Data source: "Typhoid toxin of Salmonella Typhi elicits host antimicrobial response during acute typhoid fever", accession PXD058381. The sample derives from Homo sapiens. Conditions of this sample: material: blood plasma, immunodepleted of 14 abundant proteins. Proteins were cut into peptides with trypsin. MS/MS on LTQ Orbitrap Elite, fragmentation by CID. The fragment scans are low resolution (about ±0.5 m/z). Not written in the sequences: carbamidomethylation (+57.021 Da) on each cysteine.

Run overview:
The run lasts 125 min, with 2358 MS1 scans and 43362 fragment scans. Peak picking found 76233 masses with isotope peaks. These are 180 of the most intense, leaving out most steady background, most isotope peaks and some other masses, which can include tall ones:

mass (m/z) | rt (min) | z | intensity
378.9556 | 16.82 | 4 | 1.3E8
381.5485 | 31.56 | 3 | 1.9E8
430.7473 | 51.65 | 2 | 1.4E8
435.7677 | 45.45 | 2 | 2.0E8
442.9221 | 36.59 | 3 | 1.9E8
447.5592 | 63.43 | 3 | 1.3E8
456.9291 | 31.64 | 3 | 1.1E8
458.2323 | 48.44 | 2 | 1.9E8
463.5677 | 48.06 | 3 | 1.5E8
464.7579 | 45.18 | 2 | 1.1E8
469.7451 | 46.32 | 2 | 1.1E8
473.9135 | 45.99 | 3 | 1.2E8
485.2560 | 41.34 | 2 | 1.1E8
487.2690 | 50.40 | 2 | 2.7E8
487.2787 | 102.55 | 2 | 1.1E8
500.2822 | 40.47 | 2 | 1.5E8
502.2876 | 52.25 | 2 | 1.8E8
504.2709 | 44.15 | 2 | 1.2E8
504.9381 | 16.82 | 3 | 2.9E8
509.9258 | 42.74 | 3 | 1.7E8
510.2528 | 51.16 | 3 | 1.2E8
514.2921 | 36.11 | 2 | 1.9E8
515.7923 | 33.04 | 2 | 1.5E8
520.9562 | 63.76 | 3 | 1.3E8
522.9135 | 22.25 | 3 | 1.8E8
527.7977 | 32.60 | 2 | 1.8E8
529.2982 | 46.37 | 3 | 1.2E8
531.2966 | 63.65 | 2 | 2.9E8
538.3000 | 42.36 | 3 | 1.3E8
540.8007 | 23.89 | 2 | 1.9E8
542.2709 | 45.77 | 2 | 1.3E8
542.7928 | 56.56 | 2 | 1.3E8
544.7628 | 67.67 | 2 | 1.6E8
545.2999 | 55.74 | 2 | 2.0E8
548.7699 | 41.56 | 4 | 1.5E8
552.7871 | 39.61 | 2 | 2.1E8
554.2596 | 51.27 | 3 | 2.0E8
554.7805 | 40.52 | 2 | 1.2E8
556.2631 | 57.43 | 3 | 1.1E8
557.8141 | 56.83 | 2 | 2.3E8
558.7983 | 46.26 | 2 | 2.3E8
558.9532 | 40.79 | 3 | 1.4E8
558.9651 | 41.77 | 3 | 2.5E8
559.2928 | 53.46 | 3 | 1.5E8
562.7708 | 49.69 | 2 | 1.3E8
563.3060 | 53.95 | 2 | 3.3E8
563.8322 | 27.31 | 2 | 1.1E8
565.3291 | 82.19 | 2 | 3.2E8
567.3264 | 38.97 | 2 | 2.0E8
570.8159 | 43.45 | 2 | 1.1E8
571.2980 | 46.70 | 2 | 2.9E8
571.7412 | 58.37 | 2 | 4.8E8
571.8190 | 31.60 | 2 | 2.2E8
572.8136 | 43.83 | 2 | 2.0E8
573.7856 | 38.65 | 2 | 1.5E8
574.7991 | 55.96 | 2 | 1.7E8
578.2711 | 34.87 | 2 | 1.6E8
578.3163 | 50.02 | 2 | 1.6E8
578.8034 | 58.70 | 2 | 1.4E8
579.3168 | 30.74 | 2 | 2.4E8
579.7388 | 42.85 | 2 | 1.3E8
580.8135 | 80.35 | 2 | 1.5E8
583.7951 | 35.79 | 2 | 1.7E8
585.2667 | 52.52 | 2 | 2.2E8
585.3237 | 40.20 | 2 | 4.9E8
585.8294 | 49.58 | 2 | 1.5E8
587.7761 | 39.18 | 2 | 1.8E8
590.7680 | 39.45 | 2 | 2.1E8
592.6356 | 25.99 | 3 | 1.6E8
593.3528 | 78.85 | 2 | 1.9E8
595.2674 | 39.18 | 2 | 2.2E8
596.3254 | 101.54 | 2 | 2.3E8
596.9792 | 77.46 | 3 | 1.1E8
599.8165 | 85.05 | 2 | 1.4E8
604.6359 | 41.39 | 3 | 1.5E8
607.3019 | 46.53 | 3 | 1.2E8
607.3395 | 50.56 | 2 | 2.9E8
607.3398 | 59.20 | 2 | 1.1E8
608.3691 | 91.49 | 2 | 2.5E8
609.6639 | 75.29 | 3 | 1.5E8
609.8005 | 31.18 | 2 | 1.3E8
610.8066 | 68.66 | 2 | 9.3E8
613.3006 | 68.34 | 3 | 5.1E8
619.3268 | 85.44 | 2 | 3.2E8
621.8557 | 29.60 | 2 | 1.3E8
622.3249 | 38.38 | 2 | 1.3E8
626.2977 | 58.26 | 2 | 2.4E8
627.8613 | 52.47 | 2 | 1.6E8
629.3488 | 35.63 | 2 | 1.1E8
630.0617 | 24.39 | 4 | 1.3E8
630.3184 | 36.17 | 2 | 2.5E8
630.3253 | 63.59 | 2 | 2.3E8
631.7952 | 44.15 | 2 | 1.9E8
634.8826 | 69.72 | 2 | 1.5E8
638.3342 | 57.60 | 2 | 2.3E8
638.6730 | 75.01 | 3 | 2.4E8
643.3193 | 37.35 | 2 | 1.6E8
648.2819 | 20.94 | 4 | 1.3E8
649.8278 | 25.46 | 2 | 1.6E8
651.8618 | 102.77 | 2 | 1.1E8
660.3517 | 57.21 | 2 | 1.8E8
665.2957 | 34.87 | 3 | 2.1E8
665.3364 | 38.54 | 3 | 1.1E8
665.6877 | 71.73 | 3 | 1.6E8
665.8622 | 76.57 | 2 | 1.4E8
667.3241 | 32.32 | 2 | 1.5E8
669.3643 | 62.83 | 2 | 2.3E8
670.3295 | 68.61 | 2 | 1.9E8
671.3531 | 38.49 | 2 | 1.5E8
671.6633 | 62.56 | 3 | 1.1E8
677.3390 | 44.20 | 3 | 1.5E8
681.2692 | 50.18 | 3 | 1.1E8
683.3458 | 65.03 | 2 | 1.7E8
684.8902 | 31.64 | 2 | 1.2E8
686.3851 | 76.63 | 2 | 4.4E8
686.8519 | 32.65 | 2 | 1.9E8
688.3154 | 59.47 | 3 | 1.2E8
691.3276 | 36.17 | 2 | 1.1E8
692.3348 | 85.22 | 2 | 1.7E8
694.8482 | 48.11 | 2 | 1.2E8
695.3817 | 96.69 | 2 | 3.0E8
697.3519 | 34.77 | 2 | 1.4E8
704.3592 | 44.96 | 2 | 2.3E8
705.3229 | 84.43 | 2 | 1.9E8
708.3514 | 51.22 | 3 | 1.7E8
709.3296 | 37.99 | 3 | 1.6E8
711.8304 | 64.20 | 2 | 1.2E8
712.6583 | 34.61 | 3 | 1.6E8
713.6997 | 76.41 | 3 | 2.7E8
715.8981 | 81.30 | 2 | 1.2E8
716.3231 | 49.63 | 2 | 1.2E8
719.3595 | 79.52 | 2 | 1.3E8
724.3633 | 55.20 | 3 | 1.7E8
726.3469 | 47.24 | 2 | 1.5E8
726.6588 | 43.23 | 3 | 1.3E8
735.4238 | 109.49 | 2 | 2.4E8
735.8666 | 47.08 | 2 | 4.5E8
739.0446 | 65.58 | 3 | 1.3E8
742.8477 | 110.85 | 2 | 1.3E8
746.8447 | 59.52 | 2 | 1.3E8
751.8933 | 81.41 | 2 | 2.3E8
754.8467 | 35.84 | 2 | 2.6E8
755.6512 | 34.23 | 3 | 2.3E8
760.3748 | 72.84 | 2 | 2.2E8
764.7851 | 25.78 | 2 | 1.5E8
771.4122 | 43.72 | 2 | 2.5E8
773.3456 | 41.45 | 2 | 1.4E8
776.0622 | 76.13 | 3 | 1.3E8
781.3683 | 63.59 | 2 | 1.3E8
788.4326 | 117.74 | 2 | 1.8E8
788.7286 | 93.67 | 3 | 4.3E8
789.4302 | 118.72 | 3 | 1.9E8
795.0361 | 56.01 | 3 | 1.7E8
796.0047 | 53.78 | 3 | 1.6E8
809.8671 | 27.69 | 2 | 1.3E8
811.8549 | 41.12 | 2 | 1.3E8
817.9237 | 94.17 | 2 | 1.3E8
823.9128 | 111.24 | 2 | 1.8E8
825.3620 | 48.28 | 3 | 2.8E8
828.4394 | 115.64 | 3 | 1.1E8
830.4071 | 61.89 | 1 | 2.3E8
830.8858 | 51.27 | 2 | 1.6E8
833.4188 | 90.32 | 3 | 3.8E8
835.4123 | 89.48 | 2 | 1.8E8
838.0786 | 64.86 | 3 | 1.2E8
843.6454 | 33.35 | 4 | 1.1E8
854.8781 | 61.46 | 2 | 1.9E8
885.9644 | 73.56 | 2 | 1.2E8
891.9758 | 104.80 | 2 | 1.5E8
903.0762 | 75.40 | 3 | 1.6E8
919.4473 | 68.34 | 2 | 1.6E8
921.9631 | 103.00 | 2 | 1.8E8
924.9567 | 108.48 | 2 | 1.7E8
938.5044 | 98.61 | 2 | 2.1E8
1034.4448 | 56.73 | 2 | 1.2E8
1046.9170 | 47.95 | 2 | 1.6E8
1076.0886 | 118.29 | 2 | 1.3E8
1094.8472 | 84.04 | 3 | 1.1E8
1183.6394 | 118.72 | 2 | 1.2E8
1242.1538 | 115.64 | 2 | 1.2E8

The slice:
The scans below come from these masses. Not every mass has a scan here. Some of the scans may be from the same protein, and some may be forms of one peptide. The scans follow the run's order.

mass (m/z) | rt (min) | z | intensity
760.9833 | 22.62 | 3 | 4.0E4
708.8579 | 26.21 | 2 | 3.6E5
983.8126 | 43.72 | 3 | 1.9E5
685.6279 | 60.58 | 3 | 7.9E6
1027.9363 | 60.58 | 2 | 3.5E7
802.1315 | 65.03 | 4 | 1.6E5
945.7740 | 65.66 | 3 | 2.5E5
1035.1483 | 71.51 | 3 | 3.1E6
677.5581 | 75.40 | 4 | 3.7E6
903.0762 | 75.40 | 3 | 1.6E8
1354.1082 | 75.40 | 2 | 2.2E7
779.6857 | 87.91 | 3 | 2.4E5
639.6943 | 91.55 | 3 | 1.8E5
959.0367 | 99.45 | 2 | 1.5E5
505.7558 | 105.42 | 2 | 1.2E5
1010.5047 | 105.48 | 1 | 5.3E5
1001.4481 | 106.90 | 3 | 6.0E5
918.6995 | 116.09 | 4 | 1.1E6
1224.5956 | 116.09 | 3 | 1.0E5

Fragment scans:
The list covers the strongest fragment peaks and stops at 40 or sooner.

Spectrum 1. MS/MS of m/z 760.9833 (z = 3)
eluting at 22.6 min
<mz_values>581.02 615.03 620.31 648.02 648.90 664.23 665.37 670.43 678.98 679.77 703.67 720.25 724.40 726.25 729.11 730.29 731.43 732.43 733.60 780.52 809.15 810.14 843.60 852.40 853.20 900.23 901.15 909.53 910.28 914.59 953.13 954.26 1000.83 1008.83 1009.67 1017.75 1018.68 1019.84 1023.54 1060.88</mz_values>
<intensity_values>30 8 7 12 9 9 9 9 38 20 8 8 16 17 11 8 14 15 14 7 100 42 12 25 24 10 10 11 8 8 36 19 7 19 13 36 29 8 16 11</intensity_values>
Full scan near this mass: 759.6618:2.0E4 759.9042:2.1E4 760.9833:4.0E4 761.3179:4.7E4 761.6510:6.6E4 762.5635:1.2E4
Annotation:
- y10^2, 581.02
- y14^2, 809.15
- y15^2 or y7-NH3, 852.40
- y16^2, 909.53
- y17^2, 953.13
- y18^2 or b18^2, 1017.75
- y9, 1023.54
Suggested sequence: SCESNSP(+15.99)FPVHPGTAECCTK
Assignment confidence: very weak
Other possibilities: none

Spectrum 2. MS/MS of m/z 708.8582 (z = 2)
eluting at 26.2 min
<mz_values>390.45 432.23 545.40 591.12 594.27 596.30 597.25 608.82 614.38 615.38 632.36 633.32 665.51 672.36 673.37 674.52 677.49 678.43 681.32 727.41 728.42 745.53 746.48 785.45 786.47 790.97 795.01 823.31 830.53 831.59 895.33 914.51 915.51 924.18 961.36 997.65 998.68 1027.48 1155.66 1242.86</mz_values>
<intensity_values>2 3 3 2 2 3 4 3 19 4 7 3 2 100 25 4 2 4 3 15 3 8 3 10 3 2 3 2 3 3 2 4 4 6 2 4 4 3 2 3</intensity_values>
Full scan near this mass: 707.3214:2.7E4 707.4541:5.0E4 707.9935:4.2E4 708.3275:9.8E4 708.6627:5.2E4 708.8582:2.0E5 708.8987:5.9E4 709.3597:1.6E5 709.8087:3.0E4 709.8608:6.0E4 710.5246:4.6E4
Annotation:
- y5-H2O, 614.38
- y5, 632.36
- y5 isotope, 633.32
- b6, 672.36
- b6 isotope, 673.37
- y6-H2O, 727.41
- y6, 745.53
- y6 isotope, 746.48
- b7, 785.45
- b7 isotope, 786.47
- b8, 914.51
Suggested sequence: EQNNDALEKSLR
Assignment confidence: weak
Other possibilities: EREEIQEIQSR (very weak)

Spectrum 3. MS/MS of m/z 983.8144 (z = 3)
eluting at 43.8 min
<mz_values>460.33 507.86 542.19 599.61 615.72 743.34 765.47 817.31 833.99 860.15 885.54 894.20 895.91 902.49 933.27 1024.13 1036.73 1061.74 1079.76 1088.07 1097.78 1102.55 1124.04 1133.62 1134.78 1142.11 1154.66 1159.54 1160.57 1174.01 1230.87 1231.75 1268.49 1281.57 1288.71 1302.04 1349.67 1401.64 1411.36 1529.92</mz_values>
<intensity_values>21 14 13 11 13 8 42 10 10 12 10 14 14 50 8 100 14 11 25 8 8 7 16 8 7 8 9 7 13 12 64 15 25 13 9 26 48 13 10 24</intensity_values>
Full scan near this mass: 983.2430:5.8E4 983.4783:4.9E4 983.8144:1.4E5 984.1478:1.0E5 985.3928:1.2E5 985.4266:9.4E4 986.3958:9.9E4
Annotation:
- y15^2, 765.47
- b15^2, 860.15
- b8-NH3, 885.54
- y17^2, 895.91
- b8, 902.49
- y19^2, 1024.13
- y10, 1036.73
- y20^2, 1088.07
- y21^2, 1124.04
- y11, 1133.62
- b10, 1159.54
- b21^2, 1160.57
- y22^2, 1174.01
- y12, 1230.87
- y12 isotope, 1231.75
- y24^2, 1268.49
- y13 or b24^2, 1302.04
- y25^2, 1349.67
- b26^2 or b12-H2O, 1401.64
- y15, 1529.92
Suggested sequence: IHYTSTAQPCPYPMAPPNGHVSPVQAK isolated at M+1
Assignment confidence: very strong
Other possibilities: none

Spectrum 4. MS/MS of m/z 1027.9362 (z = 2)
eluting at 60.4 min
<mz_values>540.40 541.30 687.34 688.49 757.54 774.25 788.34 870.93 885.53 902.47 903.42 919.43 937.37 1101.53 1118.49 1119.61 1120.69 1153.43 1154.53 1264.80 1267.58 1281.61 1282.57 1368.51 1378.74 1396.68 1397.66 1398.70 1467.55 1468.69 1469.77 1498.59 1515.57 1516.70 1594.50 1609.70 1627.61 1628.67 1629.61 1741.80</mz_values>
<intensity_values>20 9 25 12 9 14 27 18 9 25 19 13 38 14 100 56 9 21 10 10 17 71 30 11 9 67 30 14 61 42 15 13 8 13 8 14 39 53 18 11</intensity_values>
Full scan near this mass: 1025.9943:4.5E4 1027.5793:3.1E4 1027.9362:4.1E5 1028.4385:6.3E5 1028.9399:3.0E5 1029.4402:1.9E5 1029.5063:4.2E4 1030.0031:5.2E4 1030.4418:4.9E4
Annotation:
- y4, 540.40
- y4 isotope, 541.30
- y5, 687.34
- y5 isotope, 688.49
- b7, 774.25
- y6, 788.34
- y14^2, 870.93
- y7, 902.47
- b8-H2O, 919.43
- b8, 937.37
- y9-NH3, 1101.53
- y9, 1118.49
- y9 isotope, 1119.61
- b10, 1153.43
- b10 isotope, 1154.53
- b11, 1267.58
- y10, 1281.61
- y10 isotope, 1282.57
- b12, 1368.51
- y11, 1396.68
- y11 isotope, 1397.66
- y12, 1467.55
- y12 isotope, 1468.69
- b13-NH3, 1498.59
- b13, 1515.57
- y13-H2O, 1609.70
- y13, 1627.61
Suggested sequence: GQELCADYSENTFTEYK
Assignment confidence: very strong
Other possibilities: none

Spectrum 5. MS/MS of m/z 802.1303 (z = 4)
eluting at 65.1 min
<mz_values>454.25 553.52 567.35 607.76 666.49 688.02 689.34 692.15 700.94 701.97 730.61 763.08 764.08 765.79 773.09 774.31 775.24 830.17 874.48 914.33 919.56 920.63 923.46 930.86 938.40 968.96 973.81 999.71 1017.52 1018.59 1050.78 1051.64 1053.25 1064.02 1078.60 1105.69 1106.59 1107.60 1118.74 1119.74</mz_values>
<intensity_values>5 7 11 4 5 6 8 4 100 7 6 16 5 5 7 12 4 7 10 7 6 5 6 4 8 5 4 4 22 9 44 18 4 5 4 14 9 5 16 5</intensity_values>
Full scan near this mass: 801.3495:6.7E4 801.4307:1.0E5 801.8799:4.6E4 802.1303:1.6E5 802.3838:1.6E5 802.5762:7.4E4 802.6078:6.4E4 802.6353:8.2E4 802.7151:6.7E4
Annotation:
- y21^3, 700.94
- y22^3, 763.08
- y15^2, 774.31
- b15^2, 830.17
- b17^2, 914.33
- b8, 919.56
- b8 isotope, 920.63
- y19^2, 973.81
- y21^2 or b20^2, 1050.78
- y10 or b9, 1105.69
Suggested sequence: GQHPLEWAWPGAQEAPATGDKDSEDTGVVR isolated at M+1
Assignment confidence: weak
Other possibilities: none

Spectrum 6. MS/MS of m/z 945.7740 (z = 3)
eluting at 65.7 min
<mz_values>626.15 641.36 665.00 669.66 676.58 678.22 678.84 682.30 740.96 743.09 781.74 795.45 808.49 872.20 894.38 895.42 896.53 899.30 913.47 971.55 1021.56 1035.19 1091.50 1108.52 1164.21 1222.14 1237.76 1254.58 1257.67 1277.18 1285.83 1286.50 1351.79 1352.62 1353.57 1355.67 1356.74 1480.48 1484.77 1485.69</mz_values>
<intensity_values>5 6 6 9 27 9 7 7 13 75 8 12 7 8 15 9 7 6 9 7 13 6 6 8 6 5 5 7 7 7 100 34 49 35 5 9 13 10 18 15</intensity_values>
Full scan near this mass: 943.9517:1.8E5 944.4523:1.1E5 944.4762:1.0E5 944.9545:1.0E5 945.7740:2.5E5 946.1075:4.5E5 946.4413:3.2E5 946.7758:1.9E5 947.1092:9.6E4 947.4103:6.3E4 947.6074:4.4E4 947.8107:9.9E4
Annotation:
- b11-H2O^2 or b11-NH3^2, 669.66
- y11^2, 676.58
- b11^2, 678.22
- y5, 682.30
- y12^2, 740.96
- b12^2, 743.09
- y6, 795.45
- y15-H2O^2, 913.47
- y19-H2O^2, 1164.21
- y10, 1254.58
- b21^2, 1257.67
- y21^2, 1285.83
- y11, 1351.79
- y11 isotope, 1352.62
- b11, 1355.67
- b12, 1484.77
- b12 isotope, 1485.69
Suggested sequence: KHQPQEFPTYVEPTNDEICEAFR
Assignment confidence: very strong
Other possibilities: none

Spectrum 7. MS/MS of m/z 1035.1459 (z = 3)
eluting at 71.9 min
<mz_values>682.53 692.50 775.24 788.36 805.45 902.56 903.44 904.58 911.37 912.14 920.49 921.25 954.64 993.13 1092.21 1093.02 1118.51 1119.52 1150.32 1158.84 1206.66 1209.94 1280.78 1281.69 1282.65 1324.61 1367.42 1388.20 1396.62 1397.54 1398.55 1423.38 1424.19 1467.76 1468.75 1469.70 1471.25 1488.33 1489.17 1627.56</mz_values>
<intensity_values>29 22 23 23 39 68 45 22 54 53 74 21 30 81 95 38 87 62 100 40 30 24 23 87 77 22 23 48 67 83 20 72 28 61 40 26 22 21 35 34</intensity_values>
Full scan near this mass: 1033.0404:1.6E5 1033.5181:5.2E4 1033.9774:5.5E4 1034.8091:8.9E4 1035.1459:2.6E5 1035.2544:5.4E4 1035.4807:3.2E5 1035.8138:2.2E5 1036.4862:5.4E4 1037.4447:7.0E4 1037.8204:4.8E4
Compared with scan 4, this peptide measures about 1048.56 Da heavier. The peaks in common include that scan's y6, y7, y9, y10, y11, y12 and y13.
Annotation:
- b12^2, 682.53
- b6, 692.50
- y6, 788.36
- b7, 805.45
- y7, 902.56
- y7 isotope, 903.44
- b8, 920.49
- y9, 1118.51
- y9 isotope, 1119.52
- y19^2, 1150.32
- b20^2, 1158.84
- y20^2 or a11, 1206.66
- y10, 1281.69
- y23^2, 1367.42
- y11, 1396.62
- b24^2, 1397.54
- y12, 1467.76
- y12 isotope, 1468.75
- y25^2, 1488.33
- y13, 1627.56
Suggested sequence: KELSSFIDKGQ(+0.98)ELCADYSENTFTEYK
Assignment confidence: moderate
Other possibilities: KELSSFIDKGQELCADYSEN(+0.98)TFTEYK (very weak)

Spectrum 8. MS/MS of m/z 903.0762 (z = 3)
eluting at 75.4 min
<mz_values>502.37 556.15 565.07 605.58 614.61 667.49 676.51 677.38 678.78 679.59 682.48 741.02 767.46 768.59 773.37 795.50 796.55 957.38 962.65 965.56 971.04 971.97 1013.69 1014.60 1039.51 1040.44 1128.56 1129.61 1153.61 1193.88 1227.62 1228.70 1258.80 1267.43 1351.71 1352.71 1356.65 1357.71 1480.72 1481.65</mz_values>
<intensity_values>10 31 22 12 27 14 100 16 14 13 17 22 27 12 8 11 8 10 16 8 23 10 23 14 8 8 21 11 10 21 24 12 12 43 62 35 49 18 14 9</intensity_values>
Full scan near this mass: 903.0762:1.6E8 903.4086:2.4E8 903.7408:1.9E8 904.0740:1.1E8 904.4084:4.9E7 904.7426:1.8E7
Compared with scan 6, the neutral mass is about 128.09 Da lighter. Recurring here: scan 6's y5, y6, y11, y11^2 and y12^2. Moved by the same mass, divided by the ion's charge: that scan's b11 to 1227.62 (b10 here), b11^2 to 614.61 (b10^2 here), b12 to 1356.65 (b11 here), b12^2 to 678.78 (b11^2 here), b21^2 to 1193.88 (b20^2 here).
Annotation:
- b9^2, 565.07
- b10^2, 614.61
- y11-H2O^2, 667.49
- y11^2, 676.51
- b11^2, 678.78
- y5, 682.48
- y12^2, 741.02
- b6, 767.46
- b6 isotope, 768.59
- y6, 795.50
- b16^2, 957.38
- b8, 965.56
- y16^2, 971.04
- b17^2, 1013.69
- y8, 1039.51
- b9, 1128.56
- b9 isotope, 1129.61
- y9, 1153.61
- b20^2, 1193.88
- b10, 1227.62
- b10 isotope, 1228.70
- b21^2, 1267.43
- y11, 1351.71
- y11 isotope, 1352.71
- b11, 1356.65
- b11 isotope, 1357.71
- y12, 1480.72
- y12 isotope, 1481.65
Suggested sequence: HQPQEFPTYVEPTNDEICEAFR
Assignment confidence: very strong
Other possibilities: none

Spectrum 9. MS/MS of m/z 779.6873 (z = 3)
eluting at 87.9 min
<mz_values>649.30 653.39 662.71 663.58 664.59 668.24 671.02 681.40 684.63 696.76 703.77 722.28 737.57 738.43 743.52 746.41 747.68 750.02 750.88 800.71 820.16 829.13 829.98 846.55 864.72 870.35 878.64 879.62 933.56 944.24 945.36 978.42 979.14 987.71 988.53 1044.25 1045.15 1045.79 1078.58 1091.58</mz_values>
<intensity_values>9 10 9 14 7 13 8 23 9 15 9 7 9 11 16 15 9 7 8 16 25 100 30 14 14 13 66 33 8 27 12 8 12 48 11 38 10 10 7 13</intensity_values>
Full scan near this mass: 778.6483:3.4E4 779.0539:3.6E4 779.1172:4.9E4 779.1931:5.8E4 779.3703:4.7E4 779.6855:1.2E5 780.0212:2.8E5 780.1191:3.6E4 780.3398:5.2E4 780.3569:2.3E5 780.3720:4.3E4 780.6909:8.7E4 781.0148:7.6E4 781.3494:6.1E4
Annotation:
- b6, 681.40
- b7, 738.43
- b14^2, 746.41
- y14^2, 800.71
- y15^2, 829.13
- y7, 846.55
- y16^2, 878.64
- y8, 933.56
- y17^2, 944.24
- y18-H2O^2, 978.42
- y18^2, 987.71
- y19^2, 1044.25
- y10, 1091.58
Suggested sequence: SYLSMVGSCCTSASPT(-18.01)VCFLK
Assignment confidence: very weak
Other possibilities: SYLSMVGSCCTSAS(-18.01)PTVCFLK (very weak)

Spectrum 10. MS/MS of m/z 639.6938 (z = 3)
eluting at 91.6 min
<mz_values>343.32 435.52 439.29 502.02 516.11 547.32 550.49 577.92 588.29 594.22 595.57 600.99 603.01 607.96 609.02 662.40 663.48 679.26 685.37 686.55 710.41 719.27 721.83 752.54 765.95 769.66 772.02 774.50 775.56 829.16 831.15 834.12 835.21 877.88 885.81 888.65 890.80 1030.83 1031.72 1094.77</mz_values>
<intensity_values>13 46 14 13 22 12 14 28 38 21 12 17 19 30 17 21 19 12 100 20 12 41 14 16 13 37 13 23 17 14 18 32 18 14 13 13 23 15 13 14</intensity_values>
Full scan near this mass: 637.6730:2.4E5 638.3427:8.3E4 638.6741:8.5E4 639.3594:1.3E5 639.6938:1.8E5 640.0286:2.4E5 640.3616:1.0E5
Annotation:
- y6^2 or y3-H2O, 343.32
- b9^2, 516.11
- y5, 588.29
- b10-H2O^2, 607.96
- y6, 685.37
- y6 isotope, 686.55
- b12^2, 721.83
- b15^2 or y15-H2O^2, 885.81
Suggested sequence: KFICPLTGLW(+15.99)PINTLK
Assignment confidence: very weak
Other possibilities: none

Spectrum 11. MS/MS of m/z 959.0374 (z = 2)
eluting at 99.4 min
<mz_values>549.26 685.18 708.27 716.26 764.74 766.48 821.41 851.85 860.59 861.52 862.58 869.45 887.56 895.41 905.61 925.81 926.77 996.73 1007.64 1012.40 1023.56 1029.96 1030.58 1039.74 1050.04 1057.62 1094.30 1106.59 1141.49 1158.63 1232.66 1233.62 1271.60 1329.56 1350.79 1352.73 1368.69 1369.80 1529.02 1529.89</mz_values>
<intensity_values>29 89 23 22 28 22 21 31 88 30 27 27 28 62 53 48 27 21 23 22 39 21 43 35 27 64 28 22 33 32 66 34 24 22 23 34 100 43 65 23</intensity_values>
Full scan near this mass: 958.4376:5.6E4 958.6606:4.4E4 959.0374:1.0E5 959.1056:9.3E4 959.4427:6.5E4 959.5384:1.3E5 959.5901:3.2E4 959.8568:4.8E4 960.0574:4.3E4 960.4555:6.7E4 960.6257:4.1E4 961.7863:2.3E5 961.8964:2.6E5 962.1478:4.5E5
Annotation:
- b4, 549.26
- y12^2, 685.18
- y14^2, 821.41
- b7, 860.59
- b7 isotope, 861.52
- y7-H2O, 869.45
- y7, 887.56
- y15^2, 895.41
- b9, 1030.58
- y9, 1057.62
- y10, 1158.63
- b10, 1232.66
- b10 isotope, 1233.62
- y11, 1271.60
- y12-H2O, 1350.79
- y12, 1368.69
- y12 isotope, 1369.80
- y13, 1529.02
- y13 isotope, 1529.89
Suggested sequence: KFICPLTGLW(+15.99)PINTLK
Assignment confidence: strong
Other possibilities: none

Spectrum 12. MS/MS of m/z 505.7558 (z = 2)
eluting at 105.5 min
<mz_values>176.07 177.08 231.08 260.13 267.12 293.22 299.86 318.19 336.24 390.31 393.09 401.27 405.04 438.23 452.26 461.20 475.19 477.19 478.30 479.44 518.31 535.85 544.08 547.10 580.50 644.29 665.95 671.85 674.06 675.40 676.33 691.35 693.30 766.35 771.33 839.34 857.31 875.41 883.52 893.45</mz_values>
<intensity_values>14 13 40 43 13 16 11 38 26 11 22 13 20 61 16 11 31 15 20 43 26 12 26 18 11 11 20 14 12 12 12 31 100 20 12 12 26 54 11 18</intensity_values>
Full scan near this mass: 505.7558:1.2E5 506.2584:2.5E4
Annotation:
- y2, 231.08
- y3, 318.19
- b4-H2O, 475.19
- y5, 518.31
- b6, 693.30
- y7, 766.35
- b8-H2O, 875.41
- b8, 893.45
Suggested sequence: EDFTSLSLV
Assignment confidence: very strong
Other possibilities: none

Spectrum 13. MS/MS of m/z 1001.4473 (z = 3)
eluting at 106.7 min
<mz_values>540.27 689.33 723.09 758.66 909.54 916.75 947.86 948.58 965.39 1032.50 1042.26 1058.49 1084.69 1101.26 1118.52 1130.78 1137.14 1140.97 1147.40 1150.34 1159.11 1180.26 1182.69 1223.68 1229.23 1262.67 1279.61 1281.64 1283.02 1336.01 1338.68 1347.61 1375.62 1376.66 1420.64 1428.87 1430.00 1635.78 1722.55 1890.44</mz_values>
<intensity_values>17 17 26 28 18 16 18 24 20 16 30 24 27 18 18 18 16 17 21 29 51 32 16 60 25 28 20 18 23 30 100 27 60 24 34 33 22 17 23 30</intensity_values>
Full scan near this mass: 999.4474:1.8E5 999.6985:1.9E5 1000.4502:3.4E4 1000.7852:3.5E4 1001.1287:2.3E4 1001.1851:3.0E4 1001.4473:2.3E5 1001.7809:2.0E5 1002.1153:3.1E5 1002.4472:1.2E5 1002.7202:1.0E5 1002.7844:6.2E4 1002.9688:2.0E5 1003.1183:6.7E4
Annotation:
- y4, 540.27
- b8, 948.58
- b18-H2O^2, 1042.26
- y9, 1118.52
- b11, 1262.67
- y21^2, 1279.61
- y10, 1281.64
- b22^2, 1283.02
- b12, 1375.62
- b12 isotope, 1376.66
- b24^2, 1428.87
Suggested sequence: (+27.99)-ELSSFIDKGQELCADYSENTFTEYK
Assignment confidence: very weak
Other possibilities: none

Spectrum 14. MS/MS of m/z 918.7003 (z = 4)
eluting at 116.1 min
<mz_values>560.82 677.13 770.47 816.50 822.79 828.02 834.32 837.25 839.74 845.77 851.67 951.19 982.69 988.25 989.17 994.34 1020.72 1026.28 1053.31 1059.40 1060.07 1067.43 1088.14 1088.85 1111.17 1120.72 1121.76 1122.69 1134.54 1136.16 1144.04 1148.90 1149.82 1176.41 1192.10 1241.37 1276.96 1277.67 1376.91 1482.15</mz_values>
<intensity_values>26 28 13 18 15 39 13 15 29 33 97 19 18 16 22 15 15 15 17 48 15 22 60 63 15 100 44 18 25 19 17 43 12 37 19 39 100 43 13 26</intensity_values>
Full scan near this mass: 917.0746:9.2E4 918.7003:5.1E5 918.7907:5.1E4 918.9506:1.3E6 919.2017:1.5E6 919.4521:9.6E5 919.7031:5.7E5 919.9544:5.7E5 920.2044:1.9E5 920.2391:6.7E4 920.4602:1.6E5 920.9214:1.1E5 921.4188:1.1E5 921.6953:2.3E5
Annotation:
- y10^2, 560.82
- b11^2, 677.13
- b13^2, 834.32
- b21^3, 851.67
- b25^3, 988.25
- y19^2 or b17^2, 1067.43
- b28^3, 1088.14
- y10, 1120.72
- y10 isotope, 1121.76
- b18^2, 1148.90
- b20^2, 1241.37
- b21^2, 1276.96
- y13, 1376.91
- b25^2, 1482.15
Suggested sequence: KDPKEYANQFMWEYSTNYGQAPLSLLVSYTK
Assignment confidence: strong
Other possibilities: none

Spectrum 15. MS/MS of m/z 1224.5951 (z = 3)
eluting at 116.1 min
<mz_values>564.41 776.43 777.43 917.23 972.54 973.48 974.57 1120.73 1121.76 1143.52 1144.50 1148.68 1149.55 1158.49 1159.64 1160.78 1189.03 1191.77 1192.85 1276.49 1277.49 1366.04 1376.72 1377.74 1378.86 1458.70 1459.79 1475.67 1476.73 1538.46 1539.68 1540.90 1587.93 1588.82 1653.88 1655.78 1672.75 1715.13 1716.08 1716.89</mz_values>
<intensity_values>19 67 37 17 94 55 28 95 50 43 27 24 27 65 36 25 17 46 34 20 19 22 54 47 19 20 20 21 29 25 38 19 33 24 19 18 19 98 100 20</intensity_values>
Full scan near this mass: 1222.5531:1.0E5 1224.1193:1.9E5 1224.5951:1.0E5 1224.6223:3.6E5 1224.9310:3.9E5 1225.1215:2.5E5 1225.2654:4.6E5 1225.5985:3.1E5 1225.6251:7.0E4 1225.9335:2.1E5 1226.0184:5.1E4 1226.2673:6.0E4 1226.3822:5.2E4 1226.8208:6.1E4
The same neutral mass as scan 14, in a different charge state and at about the same time. Shared peaks include that scan's b18^2, b21^2, y10 and y13.
Annotation:
- y10, 1120.73
- y10 isotope, 1121.76
- y29^3, 1143.52
- b18^2, 1148.68
- y11, 1191.77
- y11 isotope, 1192.85
- b21^2, 1276.49
- y13, 1376.72
- y13 isotope, 1377.74
- b26^2 or b12, 1538.46
- y14, 1539.68
- b27^2, 1587.93
- y15, 1653.88
- y29^2, 1715.13
Suggested sequence: KDPKEYANQFMWEYSTNYGQAPLSLLVSYTK
Assignment confidence: strong
Other possibilities: none

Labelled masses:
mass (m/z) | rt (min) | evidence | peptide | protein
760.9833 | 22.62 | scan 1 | SCESNSP(+15.99)FPVHPGTAECCTK (only a guess) | GC, if the peptide is right
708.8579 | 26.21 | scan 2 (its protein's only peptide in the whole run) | EQNNDALEKSLR (uncertain) | XIRP2, if the peptide is right (rests on one peptide)
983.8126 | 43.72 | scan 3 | IHYTSTAQPCPYPMAPPNGHVSPVQAK isolated at M+1 | MASP2
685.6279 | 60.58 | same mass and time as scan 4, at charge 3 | GQELCADYSENTFTEYK | GC
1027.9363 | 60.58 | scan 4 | GQELCADYSENTFTEYK | GC
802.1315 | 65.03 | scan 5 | GQHPLEWAWPGAQEAPATGDKDSEDTGVVR isolated at M+1 (uncertain) | FLT4, if the peptide is right
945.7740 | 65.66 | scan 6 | KHQPQEFPTYVEPTNDEICEAFR | GC
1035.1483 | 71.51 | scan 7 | KELSSFIDKGQ(+0.98)ELCADYSENTFTEYK (uncertain) | GC, if the peptide is right
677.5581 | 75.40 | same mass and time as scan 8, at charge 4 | HQPQEFPTYVEPTNDEICEAFR | GC
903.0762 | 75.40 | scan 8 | HQPQEFPTYVEPTNDEICEAFR | GC
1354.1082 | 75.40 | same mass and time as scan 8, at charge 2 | HQPQEFPTYVEPTNDEICEAFR | GC
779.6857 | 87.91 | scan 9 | SYLSMVGSCCTSASPT(-18.01)VCFLK (only a guess) | GC, if the peptide is right
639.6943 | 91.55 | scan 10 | KFICPLTGLW(+15.99)PINTLK (only a guess) | APOH, if the peptide is right
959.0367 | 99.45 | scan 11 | KFICPLTGLW(+15.99)PINTLK | APOH
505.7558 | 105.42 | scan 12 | EDFTSLSLV | GC
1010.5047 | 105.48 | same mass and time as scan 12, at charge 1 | EDFTSLSLV | GC
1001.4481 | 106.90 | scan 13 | (+27.99)-ELSSFIDKGQELCADYSENTFTEYK (only a guess) | GC, if the peptide is right
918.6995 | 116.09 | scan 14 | KDPKEYANQFMWEYSTNYGQAPLSLLVSYTK | GC
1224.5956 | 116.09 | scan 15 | KDPKEYANQFMWEYSTNYGQAPLSLLVSYTK | GC

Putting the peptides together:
- Scans 4, 6, 8, 12, 14 and 15: 5 peptides of Vitamin D-binding protein (GC, P02774). These scans cover residues 38-46, 127-180 and 403-419 of its 474 residues. Scans 1, 7, 9 and 13 may belong here too.